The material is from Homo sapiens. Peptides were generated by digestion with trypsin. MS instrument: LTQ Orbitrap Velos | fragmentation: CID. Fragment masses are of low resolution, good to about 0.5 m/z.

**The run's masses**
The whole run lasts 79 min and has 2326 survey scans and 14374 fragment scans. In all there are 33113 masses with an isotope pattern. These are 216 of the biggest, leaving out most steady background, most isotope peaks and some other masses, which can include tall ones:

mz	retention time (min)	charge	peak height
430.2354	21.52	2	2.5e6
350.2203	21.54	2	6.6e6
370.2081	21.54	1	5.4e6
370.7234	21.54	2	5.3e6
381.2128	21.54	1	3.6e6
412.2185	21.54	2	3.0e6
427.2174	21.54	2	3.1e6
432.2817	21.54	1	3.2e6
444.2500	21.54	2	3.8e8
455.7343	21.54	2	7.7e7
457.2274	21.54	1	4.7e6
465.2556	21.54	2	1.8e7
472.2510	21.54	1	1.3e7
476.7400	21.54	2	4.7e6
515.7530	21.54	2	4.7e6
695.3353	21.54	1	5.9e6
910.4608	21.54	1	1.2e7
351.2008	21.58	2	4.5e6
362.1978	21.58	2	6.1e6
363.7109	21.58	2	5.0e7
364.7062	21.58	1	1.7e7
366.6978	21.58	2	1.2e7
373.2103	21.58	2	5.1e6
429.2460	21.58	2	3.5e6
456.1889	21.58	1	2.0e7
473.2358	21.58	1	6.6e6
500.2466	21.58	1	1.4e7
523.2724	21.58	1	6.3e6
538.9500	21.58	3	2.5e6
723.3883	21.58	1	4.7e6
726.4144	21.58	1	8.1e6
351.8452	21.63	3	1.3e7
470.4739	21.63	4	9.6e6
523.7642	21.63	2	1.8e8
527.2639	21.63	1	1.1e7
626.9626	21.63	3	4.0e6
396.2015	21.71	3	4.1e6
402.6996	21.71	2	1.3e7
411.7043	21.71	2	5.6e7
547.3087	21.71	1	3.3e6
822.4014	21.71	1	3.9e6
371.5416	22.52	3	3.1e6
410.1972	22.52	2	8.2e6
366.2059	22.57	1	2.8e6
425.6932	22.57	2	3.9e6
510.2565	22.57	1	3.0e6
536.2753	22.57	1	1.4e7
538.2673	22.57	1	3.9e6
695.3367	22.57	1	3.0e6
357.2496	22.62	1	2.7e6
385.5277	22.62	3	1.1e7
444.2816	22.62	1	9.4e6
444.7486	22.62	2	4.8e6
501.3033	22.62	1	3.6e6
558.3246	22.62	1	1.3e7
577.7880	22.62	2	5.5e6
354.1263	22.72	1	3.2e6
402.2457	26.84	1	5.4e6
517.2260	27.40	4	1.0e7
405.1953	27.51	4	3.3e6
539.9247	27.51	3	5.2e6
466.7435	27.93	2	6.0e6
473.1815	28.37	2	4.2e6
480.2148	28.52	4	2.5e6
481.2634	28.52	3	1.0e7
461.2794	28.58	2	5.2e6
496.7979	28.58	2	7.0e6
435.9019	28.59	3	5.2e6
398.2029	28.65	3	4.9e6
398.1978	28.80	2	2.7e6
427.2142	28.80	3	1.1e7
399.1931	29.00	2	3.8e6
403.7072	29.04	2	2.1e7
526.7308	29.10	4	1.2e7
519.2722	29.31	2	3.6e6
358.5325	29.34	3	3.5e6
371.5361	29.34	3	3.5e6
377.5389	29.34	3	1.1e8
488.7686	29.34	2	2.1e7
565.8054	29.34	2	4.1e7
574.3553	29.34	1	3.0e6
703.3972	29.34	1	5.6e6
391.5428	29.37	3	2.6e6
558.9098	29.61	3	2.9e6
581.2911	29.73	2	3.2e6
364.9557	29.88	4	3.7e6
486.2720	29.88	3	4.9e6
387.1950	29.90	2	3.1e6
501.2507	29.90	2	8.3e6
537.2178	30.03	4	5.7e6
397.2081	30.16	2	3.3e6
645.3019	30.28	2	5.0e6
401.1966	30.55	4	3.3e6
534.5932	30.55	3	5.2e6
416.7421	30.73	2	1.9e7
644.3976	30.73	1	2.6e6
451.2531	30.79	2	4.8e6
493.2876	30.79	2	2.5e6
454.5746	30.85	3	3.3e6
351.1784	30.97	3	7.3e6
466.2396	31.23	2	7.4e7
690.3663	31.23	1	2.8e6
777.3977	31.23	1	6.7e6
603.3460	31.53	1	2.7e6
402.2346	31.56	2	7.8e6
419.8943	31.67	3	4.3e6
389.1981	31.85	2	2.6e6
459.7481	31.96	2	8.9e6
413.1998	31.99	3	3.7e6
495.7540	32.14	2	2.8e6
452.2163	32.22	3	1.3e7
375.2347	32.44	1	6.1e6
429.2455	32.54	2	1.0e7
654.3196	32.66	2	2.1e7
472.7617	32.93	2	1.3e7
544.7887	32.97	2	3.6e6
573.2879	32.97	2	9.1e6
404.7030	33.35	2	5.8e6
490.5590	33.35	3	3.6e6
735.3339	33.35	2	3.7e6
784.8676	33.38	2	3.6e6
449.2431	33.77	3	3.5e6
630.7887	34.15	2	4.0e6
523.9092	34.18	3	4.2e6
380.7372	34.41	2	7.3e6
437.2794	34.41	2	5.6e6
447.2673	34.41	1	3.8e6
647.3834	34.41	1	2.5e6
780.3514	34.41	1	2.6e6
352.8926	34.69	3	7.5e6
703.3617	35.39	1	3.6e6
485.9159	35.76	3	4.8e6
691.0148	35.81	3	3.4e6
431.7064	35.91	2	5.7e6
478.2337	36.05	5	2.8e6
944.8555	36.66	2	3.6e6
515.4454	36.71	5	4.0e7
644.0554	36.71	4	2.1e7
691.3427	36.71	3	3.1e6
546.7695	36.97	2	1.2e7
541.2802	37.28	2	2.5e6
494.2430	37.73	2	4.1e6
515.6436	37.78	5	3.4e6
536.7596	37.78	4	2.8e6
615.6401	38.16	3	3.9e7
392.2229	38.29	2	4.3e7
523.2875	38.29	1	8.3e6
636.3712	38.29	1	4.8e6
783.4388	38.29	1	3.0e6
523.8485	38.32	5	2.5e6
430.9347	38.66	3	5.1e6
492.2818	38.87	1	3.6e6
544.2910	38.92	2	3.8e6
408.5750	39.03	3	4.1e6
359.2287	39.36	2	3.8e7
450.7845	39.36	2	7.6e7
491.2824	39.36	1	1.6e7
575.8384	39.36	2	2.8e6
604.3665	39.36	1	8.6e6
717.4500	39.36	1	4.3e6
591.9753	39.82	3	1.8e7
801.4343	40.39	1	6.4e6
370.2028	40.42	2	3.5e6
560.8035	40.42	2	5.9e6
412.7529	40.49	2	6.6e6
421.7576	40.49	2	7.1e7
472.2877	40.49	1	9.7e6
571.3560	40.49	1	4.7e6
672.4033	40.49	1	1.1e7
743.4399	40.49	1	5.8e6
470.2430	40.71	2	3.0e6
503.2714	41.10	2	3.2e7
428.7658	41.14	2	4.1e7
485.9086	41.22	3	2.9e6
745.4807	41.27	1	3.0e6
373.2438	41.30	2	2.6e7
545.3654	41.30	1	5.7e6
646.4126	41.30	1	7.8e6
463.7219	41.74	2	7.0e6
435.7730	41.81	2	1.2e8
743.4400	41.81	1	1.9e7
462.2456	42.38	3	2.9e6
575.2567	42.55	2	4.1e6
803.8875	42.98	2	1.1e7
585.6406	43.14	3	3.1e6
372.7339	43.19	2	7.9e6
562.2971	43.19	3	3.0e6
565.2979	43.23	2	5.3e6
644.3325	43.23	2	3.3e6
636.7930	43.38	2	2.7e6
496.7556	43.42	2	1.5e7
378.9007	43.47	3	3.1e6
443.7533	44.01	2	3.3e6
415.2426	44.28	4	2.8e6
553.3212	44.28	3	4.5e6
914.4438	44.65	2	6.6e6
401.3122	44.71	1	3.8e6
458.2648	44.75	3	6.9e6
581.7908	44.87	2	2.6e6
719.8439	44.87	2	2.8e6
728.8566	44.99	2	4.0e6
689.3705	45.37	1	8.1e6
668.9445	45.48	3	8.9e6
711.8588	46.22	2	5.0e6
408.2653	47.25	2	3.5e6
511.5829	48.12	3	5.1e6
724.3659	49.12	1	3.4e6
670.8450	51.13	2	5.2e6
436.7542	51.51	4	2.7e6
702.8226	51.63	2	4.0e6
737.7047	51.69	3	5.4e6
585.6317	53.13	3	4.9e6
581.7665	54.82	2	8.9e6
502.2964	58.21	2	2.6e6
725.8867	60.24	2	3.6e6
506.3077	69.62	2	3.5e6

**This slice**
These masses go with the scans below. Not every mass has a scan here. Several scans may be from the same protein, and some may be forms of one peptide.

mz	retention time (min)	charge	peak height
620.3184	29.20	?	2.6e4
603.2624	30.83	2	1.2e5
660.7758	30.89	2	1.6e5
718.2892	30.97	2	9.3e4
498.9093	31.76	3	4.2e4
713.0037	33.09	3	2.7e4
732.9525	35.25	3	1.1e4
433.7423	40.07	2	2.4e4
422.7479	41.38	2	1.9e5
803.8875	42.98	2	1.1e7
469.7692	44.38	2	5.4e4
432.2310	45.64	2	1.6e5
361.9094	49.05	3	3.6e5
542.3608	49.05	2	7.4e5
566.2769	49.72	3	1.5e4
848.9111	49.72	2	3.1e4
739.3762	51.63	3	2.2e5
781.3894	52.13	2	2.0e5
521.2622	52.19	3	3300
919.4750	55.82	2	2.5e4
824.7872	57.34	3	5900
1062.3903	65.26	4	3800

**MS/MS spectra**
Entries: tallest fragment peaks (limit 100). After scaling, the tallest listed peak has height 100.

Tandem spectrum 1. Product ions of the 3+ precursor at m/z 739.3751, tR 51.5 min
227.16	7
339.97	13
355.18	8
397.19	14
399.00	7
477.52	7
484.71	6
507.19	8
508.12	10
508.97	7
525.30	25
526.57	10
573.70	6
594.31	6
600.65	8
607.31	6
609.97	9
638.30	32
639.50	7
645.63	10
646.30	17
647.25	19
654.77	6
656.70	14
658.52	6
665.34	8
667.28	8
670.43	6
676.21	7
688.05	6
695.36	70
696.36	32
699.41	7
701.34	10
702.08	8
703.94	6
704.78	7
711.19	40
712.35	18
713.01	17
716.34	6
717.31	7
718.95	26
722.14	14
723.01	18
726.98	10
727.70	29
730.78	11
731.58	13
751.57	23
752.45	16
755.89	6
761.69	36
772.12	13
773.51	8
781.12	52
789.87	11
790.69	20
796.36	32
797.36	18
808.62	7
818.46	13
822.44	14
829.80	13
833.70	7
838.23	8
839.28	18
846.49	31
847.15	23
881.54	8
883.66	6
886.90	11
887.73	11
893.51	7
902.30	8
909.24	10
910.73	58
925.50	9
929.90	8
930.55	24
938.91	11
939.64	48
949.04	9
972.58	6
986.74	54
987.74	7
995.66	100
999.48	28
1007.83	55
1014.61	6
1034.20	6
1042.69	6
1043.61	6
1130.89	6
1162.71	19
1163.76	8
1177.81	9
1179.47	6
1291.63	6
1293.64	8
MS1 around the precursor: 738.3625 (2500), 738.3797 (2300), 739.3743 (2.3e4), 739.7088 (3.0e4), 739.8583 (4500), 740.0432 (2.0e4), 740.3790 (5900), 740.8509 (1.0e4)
Likeliest peptide: LILSLDKDTYEETGLQGHPS
ID confidence: confident
Peak labels: 227.16 [b2] | 397.19 [y4] | 507.19 [y5-H2O] | 525.30 [y5] | 638.30 [y6] | 639.50 [y6 iso1] | 646.30 [b11^2] | 695.36 [y7] | 696.36 [y7 iso1] | 702.08 [b12-H2O^2 or y19^3] | 711.19 [b12^2] | 717.31 [y13^2] | 761.69 [b13^2] | 781.12 [y14^2 or b14-H2O^2] | 789.87 [b14^2] | 796.36 [y8] | 797.36 [y8 iso1] | 839.28 [y15^2] | 846.49 [b15^2] | 881.54 [b8-NH3] | 910.73 [b16^2] | 925.50 [y9] | 929.90 [y17-H2O^2 or b17-H2O^2] | 938.91 [y17^2 or b17^2] | 995.66 [y18^2] | 999.48 [b9] | 1007.83 [b18^2] | 1162.71 [b10] | 1163.76 [b10 iso1] | 1291.63 [b11]

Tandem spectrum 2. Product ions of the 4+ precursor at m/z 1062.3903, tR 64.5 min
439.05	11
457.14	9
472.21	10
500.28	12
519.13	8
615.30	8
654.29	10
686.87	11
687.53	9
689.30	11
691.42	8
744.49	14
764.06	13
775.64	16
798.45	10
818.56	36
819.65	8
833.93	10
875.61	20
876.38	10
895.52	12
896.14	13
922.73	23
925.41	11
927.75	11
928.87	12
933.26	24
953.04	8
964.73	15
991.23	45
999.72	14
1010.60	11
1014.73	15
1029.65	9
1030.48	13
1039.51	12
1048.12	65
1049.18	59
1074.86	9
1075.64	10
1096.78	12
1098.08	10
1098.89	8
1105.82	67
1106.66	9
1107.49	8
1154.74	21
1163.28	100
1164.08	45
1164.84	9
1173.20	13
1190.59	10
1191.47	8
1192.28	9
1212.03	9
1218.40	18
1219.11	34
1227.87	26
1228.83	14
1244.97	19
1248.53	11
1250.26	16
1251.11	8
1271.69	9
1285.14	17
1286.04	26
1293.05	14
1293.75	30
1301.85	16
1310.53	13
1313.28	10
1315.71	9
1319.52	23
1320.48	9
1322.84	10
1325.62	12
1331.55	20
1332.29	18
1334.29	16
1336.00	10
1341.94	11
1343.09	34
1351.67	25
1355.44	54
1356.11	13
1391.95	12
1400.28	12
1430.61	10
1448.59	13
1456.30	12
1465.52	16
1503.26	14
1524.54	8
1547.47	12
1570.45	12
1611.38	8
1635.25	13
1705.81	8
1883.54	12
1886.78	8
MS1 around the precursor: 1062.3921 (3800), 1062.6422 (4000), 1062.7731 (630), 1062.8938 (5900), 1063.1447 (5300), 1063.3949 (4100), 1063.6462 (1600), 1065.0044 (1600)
Likeliest peptide: LAADEDDDDDDEEDDDEDDDDDDFDDEEAEEKAPVKK
ID confidence: confident
Peak labels: 500.28 [b5] | 615.30 [b6] | 686.87 [y12^2] | 744.49 [y13^2] | 875.61 [y15^2] | 895.52 [y23^3] | 999.72 [y9] | 1048.12 [y18^2] | 1105.82 [y19^2] | 1163.28 [y20^2] | 1190.59 [b11] | 1191.47 [b11 iso1] | 1227.87 [y21^2] | 1285.14 [y22^2] | 1293.05 [y33^3] | 1319.52 [b12] | 1320.48 [b12 iso1] | 1400.28 [y24^2] | 1448.59 [b13]

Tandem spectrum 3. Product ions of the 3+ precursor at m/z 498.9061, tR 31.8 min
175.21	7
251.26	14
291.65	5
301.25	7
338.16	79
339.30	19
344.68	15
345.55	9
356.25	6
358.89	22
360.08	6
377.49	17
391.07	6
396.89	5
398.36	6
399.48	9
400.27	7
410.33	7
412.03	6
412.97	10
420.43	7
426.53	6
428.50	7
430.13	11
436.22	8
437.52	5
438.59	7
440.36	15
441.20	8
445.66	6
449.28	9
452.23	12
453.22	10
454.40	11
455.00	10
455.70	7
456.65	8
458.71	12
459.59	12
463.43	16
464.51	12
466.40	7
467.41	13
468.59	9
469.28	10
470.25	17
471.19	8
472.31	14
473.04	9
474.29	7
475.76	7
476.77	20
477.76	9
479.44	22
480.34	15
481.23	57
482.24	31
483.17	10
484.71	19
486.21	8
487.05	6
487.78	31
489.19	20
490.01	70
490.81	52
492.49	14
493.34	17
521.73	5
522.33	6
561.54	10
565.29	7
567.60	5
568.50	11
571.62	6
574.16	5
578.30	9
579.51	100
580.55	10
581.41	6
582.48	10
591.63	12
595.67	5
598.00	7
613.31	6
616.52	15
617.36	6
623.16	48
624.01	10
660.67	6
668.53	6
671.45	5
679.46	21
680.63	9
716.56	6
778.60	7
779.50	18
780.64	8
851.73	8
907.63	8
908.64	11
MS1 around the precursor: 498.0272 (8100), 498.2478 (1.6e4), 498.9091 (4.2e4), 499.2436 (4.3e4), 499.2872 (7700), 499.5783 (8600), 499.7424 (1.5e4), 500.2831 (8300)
Likeliest peptide: HLVQTHYYN[Deamidated]YR
ID confidence: fairly confident
Peak labels: 175.21 [y1] | 251.26 [b2] | 338.16 [y2] | 358.89 [b6^2] | 440.36 [b7^2] | 493.34 [precursor-H2O^3] | 579.51 [b5 or b9^2] | 616.52 [y4] | 617.36 [y4 iso1] | 623.16 [y9^2] | 679.46 [y10^2] | 716.56 [b6] | 779.50 [y5] | 780.64 [y5 iso1]

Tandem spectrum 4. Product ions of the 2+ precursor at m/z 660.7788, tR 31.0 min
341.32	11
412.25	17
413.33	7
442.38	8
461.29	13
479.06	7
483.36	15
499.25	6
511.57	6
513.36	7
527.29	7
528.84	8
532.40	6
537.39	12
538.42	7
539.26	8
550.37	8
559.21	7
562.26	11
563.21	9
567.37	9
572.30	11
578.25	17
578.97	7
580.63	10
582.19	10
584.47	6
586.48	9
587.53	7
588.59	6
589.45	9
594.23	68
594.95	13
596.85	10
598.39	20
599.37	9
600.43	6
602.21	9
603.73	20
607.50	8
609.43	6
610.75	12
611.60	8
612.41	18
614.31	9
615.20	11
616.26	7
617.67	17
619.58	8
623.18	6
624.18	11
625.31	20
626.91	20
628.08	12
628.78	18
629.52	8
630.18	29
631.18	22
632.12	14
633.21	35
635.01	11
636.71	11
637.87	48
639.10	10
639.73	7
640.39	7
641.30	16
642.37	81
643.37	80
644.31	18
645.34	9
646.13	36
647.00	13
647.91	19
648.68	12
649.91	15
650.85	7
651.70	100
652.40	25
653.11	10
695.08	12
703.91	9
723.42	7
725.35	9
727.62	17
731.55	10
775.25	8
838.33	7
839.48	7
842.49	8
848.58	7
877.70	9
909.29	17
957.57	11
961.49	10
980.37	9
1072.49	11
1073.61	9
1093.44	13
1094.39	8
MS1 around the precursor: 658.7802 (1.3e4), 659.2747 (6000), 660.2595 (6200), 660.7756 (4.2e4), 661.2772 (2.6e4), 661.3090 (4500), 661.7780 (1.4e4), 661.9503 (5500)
Likeliest peptide: VKLAADEDDDDD
ID confidence: confident
Peak labels: 341.32 [b3] | 412.25 [b4] | 413.33 [b4 iso1] | 479.06 [y4] | 483.36 [b5] | 594.23 [y5] | 598.39 [b6] | 599.37 [b6 iso1] | 651.70 [precursor-H2O^2] | 838.33 [y7] | 842.49 [b8] | 909.29 [y8] | 957.57 [b9] | 980.37 [y9] | 1072.49 [b10] | 1073.61 [b10 iso1] | 1093.44 [y10] | 1094.39 [y10 iso1]

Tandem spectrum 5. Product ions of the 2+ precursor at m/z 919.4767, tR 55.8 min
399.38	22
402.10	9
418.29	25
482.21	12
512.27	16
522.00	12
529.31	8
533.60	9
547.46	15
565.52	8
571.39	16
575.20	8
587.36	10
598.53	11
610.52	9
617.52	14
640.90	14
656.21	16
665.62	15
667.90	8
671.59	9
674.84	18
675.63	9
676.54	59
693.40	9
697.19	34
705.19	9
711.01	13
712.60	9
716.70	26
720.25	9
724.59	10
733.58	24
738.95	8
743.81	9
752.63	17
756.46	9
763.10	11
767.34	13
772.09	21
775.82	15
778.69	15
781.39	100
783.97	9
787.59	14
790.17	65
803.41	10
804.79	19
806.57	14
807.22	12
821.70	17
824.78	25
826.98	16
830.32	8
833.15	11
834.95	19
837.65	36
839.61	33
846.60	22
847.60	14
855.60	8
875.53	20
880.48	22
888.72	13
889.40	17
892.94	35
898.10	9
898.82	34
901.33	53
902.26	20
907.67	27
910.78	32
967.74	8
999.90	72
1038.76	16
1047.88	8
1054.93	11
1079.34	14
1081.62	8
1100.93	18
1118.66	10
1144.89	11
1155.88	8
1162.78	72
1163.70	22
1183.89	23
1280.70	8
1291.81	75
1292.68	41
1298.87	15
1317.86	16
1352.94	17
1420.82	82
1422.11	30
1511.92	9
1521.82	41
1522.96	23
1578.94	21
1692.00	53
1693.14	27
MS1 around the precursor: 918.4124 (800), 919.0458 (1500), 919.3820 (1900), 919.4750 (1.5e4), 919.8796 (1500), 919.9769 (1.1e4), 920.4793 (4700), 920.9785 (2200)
Compared with scan 1, this peptide measures about 378.16 Da lighter. The peaks in common include scan 1's b9, b10, b11 and b14^2. Shifted by that mass, divided by the ion's charge: scan 1's y8 to 418.29 (y4 here), y9 to 547.46 (y5 here), y18^2 to 806.57 (y14^2 here).
Likeliest peptide: LILSLDKDTYEETGLQ
ID confidence: confident
Peak labels: 399.38 [a4] | 418.29 [y4] | 547.46 [y5] | 676.54 [y6] | 790.17 [b14^2] | 806.57 [y14^2] | 839.61 [y7] | 898.82 [b8] | 910.78 [precursor-H2O^2] | 999.90 [b9] | 1162.78 [b10] | 1163.70 [b10 iso1] | 1280.70 [y11-H2O] | 1291.81 [b11] | 1292.68 [b11 iso1] | 1298.87 [y11] | 1420.82 [b12] | 1521.82 [b13] | 1522.96 [b13 iso1] | 1578.94 [b14] | 1692.00 [b15] | 1693.14 [b15 iso1]

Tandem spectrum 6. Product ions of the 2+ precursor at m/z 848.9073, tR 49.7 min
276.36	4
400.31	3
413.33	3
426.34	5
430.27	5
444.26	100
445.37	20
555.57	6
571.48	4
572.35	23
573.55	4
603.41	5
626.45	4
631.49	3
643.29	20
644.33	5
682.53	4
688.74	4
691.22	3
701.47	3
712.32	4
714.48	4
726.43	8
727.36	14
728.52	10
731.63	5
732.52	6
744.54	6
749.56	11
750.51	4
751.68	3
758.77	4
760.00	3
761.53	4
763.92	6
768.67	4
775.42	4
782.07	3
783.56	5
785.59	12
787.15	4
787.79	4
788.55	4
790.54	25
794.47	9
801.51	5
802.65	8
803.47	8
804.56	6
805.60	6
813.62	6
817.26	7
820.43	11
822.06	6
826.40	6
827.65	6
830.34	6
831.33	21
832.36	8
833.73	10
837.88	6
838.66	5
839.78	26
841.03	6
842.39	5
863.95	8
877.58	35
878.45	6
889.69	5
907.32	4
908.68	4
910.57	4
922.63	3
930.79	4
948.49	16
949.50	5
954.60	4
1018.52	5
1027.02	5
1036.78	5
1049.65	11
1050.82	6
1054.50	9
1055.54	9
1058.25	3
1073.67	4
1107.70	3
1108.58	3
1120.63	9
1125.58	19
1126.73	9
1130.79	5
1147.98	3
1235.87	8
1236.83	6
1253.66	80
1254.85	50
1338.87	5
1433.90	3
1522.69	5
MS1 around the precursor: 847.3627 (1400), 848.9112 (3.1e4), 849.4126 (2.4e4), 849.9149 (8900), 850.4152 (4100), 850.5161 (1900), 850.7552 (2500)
Likeliest peptide: NLMAFATASM[Oxidation]AQPATR
ID confidence: confident
Peak labels: 276.36 [y2] | 413.33 [b4-NH3] | 426.34 [y4-H2O] | 430.27 [b4] | 444.26 [y4] | 445.37 [y4 iso1] | 572.35 [y5] | 626.45 [y6-NH3] | 631.49 [b6-NH3] | 643.29 [y6] | 644.33 [y6 iso1] | 726.43 [y14-H2O^2] | 732.52 [b7-NH3] | 749.56 [b7] | 750.51 [b7 iso1] | 790.54 [y7] | 820.43 [b8] | 839.78 [precursor-H2O^2] | 877.58 [y8] | 878.45 [y8 iso1] | 948.49 [y9] | 949.50 [y9 iso1] | 1049.65 [y10] | 1050.82 [y10 iso1] | 1054.50 [b10] | 1120.63 [y11] | 1125.58 [b11] | 1126.73 [b11 iso1] | 1253.66 [b12] | 1254.85 [b12 iso1] | 1522.69 [b15]

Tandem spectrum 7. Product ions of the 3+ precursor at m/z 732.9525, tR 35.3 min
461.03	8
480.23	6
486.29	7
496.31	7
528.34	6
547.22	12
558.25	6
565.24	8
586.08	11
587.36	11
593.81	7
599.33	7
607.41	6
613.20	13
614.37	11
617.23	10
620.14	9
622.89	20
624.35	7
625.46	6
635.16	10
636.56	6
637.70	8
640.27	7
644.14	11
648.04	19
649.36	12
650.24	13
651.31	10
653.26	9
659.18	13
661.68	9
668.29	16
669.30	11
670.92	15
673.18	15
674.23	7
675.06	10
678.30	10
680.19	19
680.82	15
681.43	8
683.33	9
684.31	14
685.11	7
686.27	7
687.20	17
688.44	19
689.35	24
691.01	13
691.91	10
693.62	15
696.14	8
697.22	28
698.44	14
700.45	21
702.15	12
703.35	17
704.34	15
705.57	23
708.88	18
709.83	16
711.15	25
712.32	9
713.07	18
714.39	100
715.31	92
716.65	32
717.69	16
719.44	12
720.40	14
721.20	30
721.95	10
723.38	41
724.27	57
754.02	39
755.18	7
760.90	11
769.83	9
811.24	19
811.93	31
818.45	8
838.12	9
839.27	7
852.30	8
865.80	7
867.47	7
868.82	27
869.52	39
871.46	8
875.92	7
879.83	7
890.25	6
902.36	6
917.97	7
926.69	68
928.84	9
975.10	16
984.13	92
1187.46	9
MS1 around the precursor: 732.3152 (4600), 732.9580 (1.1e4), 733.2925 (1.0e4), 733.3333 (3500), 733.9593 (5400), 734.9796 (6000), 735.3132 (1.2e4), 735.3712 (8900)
Likeliest peptide: DDDDDDFDDEEAEEKAPVK
ID confidence: confident
Peak labels: 461.03 [b4] | 565.24 [y10^2] | 599.33 [b10^2] | 622.89 [y11^2] | 673.18 [b6-H2O] | 674.23 [b6-H2O iso1] | 754.02 [y13^2] | 838.12 [b7] | 868.82 [y15^2] | 871.46 [y8] | 926.69 [y16^2] | 984.13 [y17^2]

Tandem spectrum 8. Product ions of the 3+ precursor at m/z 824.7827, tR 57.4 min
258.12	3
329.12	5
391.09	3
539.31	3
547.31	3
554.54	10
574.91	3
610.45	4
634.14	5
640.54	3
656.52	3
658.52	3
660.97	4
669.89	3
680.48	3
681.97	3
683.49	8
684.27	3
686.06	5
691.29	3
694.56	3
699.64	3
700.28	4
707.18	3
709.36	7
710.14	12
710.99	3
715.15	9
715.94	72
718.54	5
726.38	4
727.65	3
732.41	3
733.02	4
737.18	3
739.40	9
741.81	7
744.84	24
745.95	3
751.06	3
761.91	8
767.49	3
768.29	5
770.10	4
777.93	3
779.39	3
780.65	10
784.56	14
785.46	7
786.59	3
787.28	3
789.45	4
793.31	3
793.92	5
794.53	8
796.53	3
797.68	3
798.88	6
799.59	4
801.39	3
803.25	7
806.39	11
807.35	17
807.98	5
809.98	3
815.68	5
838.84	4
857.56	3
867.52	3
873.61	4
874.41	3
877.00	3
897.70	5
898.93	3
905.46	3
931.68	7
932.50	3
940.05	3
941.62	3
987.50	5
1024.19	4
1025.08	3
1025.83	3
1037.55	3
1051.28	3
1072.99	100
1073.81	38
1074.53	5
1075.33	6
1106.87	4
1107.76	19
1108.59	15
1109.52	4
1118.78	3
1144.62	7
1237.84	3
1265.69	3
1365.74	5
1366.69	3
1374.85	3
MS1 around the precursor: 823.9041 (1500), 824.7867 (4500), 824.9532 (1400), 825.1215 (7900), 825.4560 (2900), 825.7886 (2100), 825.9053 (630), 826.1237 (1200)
Likeliest peptide: GEAAPGQGQAAVKAEPLLGAPGELLK
ID confidence: confident
Peak labels: 258.12 [b3] | 329.12 [b4] | 554.54 [y11^2] | 656.52 [y6] | 683.49 [b15^2] | 739.40 [y23^3] | 784.56 [y8] | 785.46 [y8 iso1] | 794.53 [y16-H2O^2] | 867.52 [b10] | 1037.55 [b12] | 1072.99 [y22^2] | 1107.76 [y11] | 1108.59 [y11 iso1] | 1365.74 [b15] | 1366.69 [b15 iso1]

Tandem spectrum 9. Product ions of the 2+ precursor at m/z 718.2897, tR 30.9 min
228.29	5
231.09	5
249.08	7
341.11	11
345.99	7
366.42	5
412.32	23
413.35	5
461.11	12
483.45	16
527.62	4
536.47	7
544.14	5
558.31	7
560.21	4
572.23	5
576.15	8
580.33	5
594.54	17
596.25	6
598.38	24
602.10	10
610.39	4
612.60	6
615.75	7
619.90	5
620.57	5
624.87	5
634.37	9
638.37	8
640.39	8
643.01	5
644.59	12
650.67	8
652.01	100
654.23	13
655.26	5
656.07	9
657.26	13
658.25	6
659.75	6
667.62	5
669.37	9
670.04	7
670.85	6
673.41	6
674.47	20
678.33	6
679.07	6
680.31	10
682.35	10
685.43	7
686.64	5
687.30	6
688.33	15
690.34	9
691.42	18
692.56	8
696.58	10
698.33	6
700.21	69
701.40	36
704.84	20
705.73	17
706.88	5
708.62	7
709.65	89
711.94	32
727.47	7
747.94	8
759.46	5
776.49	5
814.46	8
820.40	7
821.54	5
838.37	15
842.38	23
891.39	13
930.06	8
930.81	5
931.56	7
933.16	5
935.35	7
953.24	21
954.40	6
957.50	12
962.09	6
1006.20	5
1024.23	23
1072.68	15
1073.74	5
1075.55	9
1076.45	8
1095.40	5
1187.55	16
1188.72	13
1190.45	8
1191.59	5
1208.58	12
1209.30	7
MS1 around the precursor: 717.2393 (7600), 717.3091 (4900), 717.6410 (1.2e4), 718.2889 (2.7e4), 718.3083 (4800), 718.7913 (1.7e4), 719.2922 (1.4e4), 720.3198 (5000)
Compared with scan 4, the neutral mass is about 115.02 Da heavier. The peaks in common include that scan's b3, b4, b5, b6, b8, b9 and b10. Shifted by that mass: that scan's y7 to 953.24 (y8 here), y8 to 1024.23 (y9 here), y9 to 1095.40 (y10 here), y10 to 1208.58 (y11 here).
Likeliest peptide: VKLAADEDDDDDD
ID confidence: confident
Peak labels: 228.29 [b2] | 231.09 [y2-H2O] | 249.08 [y2] | 341.11 [b3] | 412.32 [b4] | 413.35 [b4 iso1] | 461.11 [y4-H2O] | 483.45 [b5] | 576.15 [y5-H2O] | 580.33 [b6-H2O] | 594.54 [b11^2 or y5] | 598.38 [b6] | 652.01 [b12^2] | 709.65 [precursor-H2O^2] | 727.47 [b7] | 838.37 [y7] | 842.38 [b8] | 935.35 [y8-H2O] | 953.24 [y8] | 954.40 [y8 iso1] | 957.50 [b9] | 1024.23 [y9] | 1072.68 [b10] | 1073.74 [b10 iso1] | 1095.40 [y10] | 1187.55 [b11] | 1188.72 [b11 iso1] | 1190.45 [y11-H2O] | 1191.59 [y11-H2O iso1] | 1208.58 [y11]

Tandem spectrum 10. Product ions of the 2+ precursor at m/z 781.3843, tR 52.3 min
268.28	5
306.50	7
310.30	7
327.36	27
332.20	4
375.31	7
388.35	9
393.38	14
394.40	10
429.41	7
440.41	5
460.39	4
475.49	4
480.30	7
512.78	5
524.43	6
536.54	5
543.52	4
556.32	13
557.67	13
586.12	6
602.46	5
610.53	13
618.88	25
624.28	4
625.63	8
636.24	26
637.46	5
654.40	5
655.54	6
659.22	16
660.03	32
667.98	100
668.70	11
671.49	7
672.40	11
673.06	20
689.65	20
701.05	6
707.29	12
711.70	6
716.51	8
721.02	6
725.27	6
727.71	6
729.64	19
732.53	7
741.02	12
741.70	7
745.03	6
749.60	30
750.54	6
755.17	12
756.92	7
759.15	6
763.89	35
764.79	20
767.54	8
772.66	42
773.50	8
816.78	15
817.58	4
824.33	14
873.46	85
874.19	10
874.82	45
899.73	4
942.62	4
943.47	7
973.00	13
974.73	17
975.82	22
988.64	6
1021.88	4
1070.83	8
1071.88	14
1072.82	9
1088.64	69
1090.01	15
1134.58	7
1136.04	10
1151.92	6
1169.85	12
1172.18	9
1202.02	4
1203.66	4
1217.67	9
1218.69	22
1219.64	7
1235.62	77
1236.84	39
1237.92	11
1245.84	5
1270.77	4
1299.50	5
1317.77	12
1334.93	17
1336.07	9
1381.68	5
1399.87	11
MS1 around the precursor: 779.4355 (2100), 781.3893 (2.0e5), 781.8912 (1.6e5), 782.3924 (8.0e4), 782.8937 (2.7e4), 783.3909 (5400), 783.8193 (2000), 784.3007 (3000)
Likeliest peptide: NLVM[Oxidation]NTGPYYFVK
ID confidence: confident
Peak labels: 310.30 [b3-NH3] | 327.36 [b3] | 375.31 [y3-H2O] | 393.38 [y3] | 556.32 [y4] | 667.98 [y11^2] | 671.49 [b6-H2O] | 672.40 [b6-NH3] | 689.65 [b6] | 772.66 [precursor-H2O^2] | 816.78 [y6] | 873.46 [y7] | 974.73 [y8] | 988.64 [b9-H2O] | 1088.64 [y9] | 1169.85 [b10] | 1217.67 [y10-H2O] | 1218.69 [y10-NH3] | 1219.64 [y10-NH3 iso1] | 1235.62 [y10] | 1317.77 [y11-NH3] | 1334.93 [y11] | 1336.07 [y11 iso1]

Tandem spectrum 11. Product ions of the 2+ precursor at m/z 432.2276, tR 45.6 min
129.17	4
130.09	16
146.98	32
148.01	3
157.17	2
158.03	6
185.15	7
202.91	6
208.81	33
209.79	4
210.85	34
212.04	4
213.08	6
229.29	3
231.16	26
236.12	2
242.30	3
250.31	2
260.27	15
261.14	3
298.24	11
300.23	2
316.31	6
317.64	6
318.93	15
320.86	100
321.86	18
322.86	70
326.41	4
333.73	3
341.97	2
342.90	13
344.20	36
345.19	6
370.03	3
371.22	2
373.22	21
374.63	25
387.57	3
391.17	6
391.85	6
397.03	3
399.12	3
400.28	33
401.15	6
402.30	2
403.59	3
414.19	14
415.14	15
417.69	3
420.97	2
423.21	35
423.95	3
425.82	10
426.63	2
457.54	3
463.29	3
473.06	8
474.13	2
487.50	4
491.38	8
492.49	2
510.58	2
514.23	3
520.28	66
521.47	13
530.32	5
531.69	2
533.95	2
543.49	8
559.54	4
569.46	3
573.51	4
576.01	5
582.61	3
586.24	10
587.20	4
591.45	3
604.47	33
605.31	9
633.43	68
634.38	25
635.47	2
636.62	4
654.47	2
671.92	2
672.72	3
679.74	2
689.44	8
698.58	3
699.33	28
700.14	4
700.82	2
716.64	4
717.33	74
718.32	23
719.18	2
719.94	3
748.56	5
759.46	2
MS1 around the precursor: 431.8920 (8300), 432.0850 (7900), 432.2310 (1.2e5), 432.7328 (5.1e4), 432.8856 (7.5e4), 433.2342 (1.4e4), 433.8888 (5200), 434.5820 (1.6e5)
Likeliest peptide: ETIEMLK
ID confidence: fairly confident
Peak labels: 129.17 [y1-H2O] | 130.09 [y1-NH3] | 146.98 [y1] | 213.08 [b2-H2O] | 231.16 [b2] | 260.27 [y2] | 316.31 [a3] | 344.20 [b3] | 373.22 [y3-H2O] | 423.21 [precursor-H2O^2] | 520.28 [y4] | 521.47 [y4 iso1] | 586.24 [b5-H2O] | 587.20 [b5-H2O iso1] | 633.43 [y5] | 634.38 [y5 iso1] | 689.44 [a6] | 699.33 [b6-H2O] | 700.14 [b6-H2O iso1] | 717.33 [b6] | 718.32 [b6 iso1]

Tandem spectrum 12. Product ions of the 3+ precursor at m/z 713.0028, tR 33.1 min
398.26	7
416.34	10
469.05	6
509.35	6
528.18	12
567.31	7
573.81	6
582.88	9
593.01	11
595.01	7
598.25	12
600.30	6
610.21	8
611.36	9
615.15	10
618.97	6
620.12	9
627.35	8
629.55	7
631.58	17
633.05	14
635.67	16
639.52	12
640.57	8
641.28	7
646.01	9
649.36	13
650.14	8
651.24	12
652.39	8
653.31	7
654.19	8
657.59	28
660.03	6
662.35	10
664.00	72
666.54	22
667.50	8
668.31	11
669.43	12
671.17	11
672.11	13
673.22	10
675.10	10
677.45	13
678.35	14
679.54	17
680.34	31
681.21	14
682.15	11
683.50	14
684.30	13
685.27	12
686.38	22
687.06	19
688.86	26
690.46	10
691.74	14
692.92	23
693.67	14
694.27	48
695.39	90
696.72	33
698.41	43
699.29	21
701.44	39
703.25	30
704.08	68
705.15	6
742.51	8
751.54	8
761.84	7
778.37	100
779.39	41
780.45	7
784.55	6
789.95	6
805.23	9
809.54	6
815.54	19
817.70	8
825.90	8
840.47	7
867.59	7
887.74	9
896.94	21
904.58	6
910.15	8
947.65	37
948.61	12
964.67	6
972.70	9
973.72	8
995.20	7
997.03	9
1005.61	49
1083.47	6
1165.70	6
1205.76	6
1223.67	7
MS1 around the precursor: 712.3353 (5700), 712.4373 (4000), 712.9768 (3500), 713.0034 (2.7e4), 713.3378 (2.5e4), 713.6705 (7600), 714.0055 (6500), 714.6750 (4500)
Likeliest peptide: KDTYEETGLQGHPSQFSGR
ID confidence: confident
Peak labels: 680.34 [b12^2] | 686.38 [y13^2] | 778.37 [y7] | 779.39 [y7 iso1] | 815.54 [y15^2] | 896.94 [y16^2] | 910.15 [b16^2] | 947.65 [y17^2] | 1165.70 [b10]

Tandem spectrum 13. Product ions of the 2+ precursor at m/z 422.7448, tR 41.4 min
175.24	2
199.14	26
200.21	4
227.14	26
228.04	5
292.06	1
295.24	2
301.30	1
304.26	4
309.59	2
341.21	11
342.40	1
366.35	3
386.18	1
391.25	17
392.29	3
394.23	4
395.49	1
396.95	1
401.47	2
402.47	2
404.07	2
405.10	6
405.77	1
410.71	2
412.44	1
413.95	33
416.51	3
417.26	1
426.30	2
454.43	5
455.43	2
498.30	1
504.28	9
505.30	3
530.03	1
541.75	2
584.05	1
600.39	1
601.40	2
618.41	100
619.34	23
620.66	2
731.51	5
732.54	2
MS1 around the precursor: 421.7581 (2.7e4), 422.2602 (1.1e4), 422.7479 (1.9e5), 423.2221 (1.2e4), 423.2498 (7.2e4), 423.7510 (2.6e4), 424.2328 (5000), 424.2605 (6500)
Likeliest peptide: LLNLSER
ID confidence: confident
Peak labels: 199.14 [a2] | 227.14 [b2] | 304.26 [y2] | 341.21 [b3] | 366.35 [y6^2] | 391.25 [y3] | 392.29 [y3 iso1] | 413.95 [precursor-H2O^2] | 454.43 [b4] | 455.43 [b4 iso1] | 504.28 [y4] | 505.30 [y4 iso1] | 601.40 [y5-NH3] | 618.41 [y5] | 619.34 [y5 iso1] | 731.51 [y6] | 732.54 [y6 iso1]

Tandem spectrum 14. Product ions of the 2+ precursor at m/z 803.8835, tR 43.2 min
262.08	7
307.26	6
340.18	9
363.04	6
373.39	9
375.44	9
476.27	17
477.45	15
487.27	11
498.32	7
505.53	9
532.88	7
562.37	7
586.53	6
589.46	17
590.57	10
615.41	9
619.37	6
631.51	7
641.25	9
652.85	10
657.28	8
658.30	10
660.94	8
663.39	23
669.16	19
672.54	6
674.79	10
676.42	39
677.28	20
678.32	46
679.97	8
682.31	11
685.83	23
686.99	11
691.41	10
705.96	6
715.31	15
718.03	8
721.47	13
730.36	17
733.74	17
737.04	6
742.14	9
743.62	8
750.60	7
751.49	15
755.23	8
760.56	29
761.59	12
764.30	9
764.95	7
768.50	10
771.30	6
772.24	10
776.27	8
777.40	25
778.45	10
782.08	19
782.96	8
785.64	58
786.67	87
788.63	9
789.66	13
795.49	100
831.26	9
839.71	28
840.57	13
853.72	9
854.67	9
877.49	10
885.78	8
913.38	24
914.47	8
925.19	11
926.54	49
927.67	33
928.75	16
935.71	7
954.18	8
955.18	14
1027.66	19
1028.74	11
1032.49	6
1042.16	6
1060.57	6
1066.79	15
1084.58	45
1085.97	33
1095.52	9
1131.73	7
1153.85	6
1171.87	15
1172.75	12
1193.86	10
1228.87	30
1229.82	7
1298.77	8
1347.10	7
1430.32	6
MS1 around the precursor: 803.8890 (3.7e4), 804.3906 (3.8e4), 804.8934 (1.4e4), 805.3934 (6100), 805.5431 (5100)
Likeliest peptide: no peptide assigned

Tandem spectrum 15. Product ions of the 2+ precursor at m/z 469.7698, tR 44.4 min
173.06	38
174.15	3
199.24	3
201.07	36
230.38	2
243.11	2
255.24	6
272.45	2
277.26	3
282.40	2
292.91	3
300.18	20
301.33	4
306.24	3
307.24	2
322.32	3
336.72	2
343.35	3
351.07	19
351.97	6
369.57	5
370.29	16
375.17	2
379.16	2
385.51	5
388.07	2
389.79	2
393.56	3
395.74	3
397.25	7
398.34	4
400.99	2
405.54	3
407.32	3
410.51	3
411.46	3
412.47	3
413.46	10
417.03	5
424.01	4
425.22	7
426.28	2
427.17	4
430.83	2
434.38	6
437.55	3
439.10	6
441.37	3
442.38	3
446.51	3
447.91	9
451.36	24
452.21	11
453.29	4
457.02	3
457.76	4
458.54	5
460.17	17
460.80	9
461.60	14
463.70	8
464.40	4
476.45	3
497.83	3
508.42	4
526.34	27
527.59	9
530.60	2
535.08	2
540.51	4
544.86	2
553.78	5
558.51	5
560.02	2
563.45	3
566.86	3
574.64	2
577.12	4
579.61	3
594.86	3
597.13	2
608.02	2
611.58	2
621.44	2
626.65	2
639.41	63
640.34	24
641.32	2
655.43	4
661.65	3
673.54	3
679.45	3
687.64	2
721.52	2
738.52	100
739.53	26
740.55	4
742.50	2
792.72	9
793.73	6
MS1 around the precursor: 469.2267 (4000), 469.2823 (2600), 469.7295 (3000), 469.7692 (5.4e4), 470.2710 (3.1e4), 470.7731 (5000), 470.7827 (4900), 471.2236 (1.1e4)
Likeliest peptide: AEVLEHLK
ID confidence: confident
Peak labels: 173.06 [a2] | 201.07 [b2] | 300.18 [b3] | 397.25 [y3] | 460.80 [precursor-H2O^2] | 461.60 [precursor-NH3^2] | 526.34 [y4] | 621.44 [y5-H2O] | 639.41 [y5] | 640.34 [y5 iso1] | 679.45 [b6] | 738.52 [y6] | 739.53 [y6 iso1]

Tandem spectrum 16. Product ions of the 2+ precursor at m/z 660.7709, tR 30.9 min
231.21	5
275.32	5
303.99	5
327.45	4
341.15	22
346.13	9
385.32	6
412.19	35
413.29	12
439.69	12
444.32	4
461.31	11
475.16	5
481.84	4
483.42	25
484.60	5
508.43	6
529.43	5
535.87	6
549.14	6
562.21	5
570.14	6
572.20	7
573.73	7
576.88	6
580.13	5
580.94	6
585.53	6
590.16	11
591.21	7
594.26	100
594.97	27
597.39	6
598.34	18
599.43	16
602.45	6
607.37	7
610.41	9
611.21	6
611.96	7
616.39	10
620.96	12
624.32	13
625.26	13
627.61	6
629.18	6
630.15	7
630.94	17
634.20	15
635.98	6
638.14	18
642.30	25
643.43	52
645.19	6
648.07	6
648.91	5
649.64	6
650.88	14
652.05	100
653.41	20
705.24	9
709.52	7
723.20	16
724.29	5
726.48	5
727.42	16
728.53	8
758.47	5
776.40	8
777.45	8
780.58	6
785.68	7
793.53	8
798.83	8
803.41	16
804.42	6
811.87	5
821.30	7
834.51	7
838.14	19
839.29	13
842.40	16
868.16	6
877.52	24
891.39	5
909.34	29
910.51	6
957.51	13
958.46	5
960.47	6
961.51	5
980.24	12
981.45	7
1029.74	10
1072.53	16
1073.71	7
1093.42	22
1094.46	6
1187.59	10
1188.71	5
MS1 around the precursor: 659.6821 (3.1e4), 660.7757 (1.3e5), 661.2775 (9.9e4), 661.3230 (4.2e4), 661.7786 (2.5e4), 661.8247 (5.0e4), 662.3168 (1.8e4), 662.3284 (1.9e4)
The same precursor as scan 4 and at about the same time. Recurring here: scan 4's b8, b9, b10, y5, y7, y8, y9 and y10.
Likeliest peptide: VKLAADEDDDDD
ID confidence: confident
Peak labels: 341.15 [b3] | 346.13 [y3-H2O] | 412.19 [b4] | 413.29 [b4 iso1] | 483.42 [b5] | 484.60 [b5 iso1] | 594.26 [y5] | 598.34 [b6] | 652.05 [precursor-H2O^2] | 705.24 [y6-H2O] | 709.52 [b7-H2O] | 723.20 [y6] | 724.29 [y6 iso1] | 727.42 [b7] | 728.53 [b7 iso1] | 838.14 [y7] | 842.40 [b8] | 909.34 [y8] | 910.51 [y8 iso1] | 957.51 [b9] | 958.46 [b9 iso1] | 980.24 [y9] | 1072.53 [b10] | 1073.71 [b10 iso1] | 1093.42 [y10] | 1094.46 [y10 iso1] | 1187.59 [b11] | 1188.71 [b11 iso1]

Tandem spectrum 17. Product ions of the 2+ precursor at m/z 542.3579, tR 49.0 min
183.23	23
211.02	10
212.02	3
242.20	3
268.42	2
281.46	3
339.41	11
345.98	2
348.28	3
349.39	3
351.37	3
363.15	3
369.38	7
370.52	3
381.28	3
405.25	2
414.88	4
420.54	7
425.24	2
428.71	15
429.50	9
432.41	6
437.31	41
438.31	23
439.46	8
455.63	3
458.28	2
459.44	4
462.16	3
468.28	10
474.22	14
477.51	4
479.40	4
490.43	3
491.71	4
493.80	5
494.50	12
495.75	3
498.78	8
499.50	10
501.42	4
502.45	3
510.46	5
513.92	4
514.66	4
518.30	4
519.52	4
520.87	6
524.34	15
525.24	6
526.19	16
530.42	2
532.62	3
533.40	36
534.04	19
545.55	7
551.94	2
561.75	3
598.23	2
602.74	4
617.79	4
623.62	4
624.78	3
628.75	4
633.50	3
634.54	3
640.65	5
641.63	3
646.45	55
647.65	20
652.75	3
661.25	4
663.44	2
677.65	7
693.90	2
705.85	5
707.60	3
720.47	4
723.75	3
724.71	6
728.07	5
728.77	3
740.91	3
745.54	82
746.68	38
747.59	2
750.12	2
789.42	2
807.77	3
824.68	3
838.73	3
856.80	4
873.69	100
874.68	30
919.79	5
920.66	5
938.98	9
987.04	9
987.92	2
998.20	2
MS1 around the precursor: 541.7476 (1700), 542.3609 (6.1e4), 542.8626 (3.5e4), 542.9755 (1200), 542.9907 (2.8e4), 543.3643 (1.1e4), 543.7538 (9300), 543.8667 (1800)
Likeliest peptide: PIKVTLATLK
ID confidence: confident
Peak labels: 183.23 [a2] | 211.02 [b2] | 339.41 [b3] | 432.41 [y4] | 437.31 [y8^2] | 533.40 [precursor-H2O^2] | 634.54 [b6-H2O] | 646.45 [y6] | 647.65 [y6 iso1] | 745.54 [y7] | 746.68 [y7 iso1] | 824.68 [b8] | 873.69 [y8] | 874.68 [y8 iso1]

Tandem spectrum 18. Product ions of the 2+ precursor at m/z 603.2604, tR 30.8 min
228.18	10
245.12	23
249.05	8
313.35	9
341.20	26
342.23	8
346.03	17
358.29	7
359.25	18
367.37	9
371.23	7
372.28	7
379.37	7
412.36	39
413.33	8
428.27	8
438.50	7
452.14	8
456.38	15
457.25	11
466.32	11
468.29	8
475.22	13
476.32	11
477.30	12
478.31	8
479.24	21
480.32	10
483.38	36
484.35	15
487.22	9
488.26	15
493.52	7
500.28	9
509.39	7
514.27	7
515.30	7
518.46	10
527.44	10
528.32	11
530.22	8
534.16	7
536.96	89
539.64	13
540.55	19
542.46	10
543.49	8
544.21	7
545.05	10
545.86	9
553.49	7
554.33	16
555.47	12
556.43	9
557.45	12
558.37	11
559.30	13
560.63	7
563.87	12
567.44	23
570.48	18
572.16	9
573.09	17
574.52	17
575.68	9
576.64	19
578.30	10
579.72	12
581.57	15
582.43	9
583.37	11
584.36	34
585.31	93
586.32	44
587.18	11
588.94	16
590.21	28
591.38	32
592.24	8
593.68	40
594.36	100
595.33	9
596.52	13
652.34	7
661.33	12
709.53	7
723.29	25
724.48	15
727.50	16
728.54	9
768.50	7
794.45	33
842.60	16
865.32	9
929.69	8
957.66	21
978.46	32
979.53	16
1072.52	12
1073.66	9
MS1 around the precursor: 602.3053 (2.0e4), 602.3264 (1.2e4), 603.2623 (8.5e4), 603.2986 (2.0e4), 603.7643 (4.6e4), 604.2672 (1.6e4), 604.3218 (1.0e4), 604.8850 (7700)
Against scan 16, the neutral mass is about 115.02 Da lighter. Shared peaks include scan 16's b3, b4, b5, b7, b8 and b10. Moved by the same mass: scan 16's y5 to 479.24 (y4 here), y7 to 723.29 (y6 here), y8 to 794.45 (y7 here), y9 to 865.32 (y8 here), y10 to 978.46 (y9 here).
Likeliest peptide: VKLAADEDDDD
ID confidence: confident
Peak labels: 228.18 [b2] | 249.05 [y2] | 313.35 [a3] | 341.20 [b3] | 412.36 [b4] | 413.33 [b4 iso1] | 479.24 [y4] | 483.38 [b5] | 484.35 [b5 iso1] | 536.96 [b10^2] | 590.21 [y5-H2O] | 594.36 [precursor-H2O^2] | 709.53 [b7-H2O] | 723.29 [y6] | 724.48 [y6 iso1] | 727.50 [b7] | 728.54 [b7 iso1] | 794.45 [y7] | 842.60 [b8] | 865.32 [y8] | 978.46 [y9] | 979.53 [y9 iso1] | 1072.52 [b10] | 1073.66 [b10 iso1]

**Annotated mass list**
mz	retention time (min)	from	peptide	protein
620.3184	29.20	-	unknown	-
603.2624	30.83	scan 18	VKLAADEDDDD	NPM1
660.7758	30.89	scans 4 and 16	VKLAADEDDDDD	NPM1
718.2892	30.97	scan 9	VKLAADEDDDDDD	NPM1
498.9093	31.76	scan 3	HLVQTHYYN[Deamidated]YR	RPP40
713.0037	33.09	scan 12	KDTYEETGLQGHPSQFSGR	RPP40
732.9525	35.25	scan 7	DDDDDDFDDEEAEEKAPVK	NPM1
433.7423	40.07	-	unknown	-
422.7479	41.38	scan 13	LLNLSER	HOXB9 (or a close relative)
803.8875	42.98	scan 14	unknown	-
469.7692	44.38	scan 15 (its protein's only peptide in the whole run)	AEVLEHLK	SMC1B (rests on one peptide)
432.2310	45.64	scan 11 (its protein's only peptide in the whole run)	ETIEMLK	NAV3 (rests on one peptide)
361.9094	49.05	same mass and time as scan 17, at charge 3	PIKVTLATLK	NPM1
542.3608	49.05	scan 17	PIKVTLATLK	NPM1
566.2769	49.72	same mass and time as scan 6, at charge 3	NLMAFATASM[Oxidation]AQPATR	RPP25
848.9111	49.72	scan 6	NLMAFATASM[Oxidation]AQPATR	RPP25
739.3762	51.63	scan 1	LILSLDKDTYEETGLQGHPS	RPP40
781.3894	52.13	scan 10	NLVM[Oxidation]NTGPYYFVK	RPP40
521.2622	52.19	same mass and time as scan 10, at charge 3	NLVM[Oxidation]NTGPYYFVK	RPP40
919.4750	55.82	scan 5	LILSLDKDTYEETGLQ	RPP40
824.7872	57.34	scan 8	GEAAPGQGQAAVKAEPLLGAPGELLK	HOXB9
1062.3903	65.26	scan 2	LAADEDDDDDDEEDDDEDDDDDDFDDEEAEEKAPVKK	NPM1

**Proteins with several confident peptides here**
- Scans 1, 3, 5, 10 and 12: 5 peptides of Ribonuclease P protein subunit p40 (RPP40, O75818). These scans cover residues 31-41, 58-70 and 115-139 of its 363 residues.
- Scans 2, 4, 7, 9, 16, 17 and 18: 6 peptides of Nucleophosmin (NPM1, P06748). These scans cover residues 71-80 and 156-194 of its 294 residues.
- Scans 8 and 13: 2 peptides of Homeobox protein Hox-B9 (HOXB9, P17482). These scans cover residues 105-130 and 221-227 of its 250 residues. 1 of the peptides could also come from a close relative.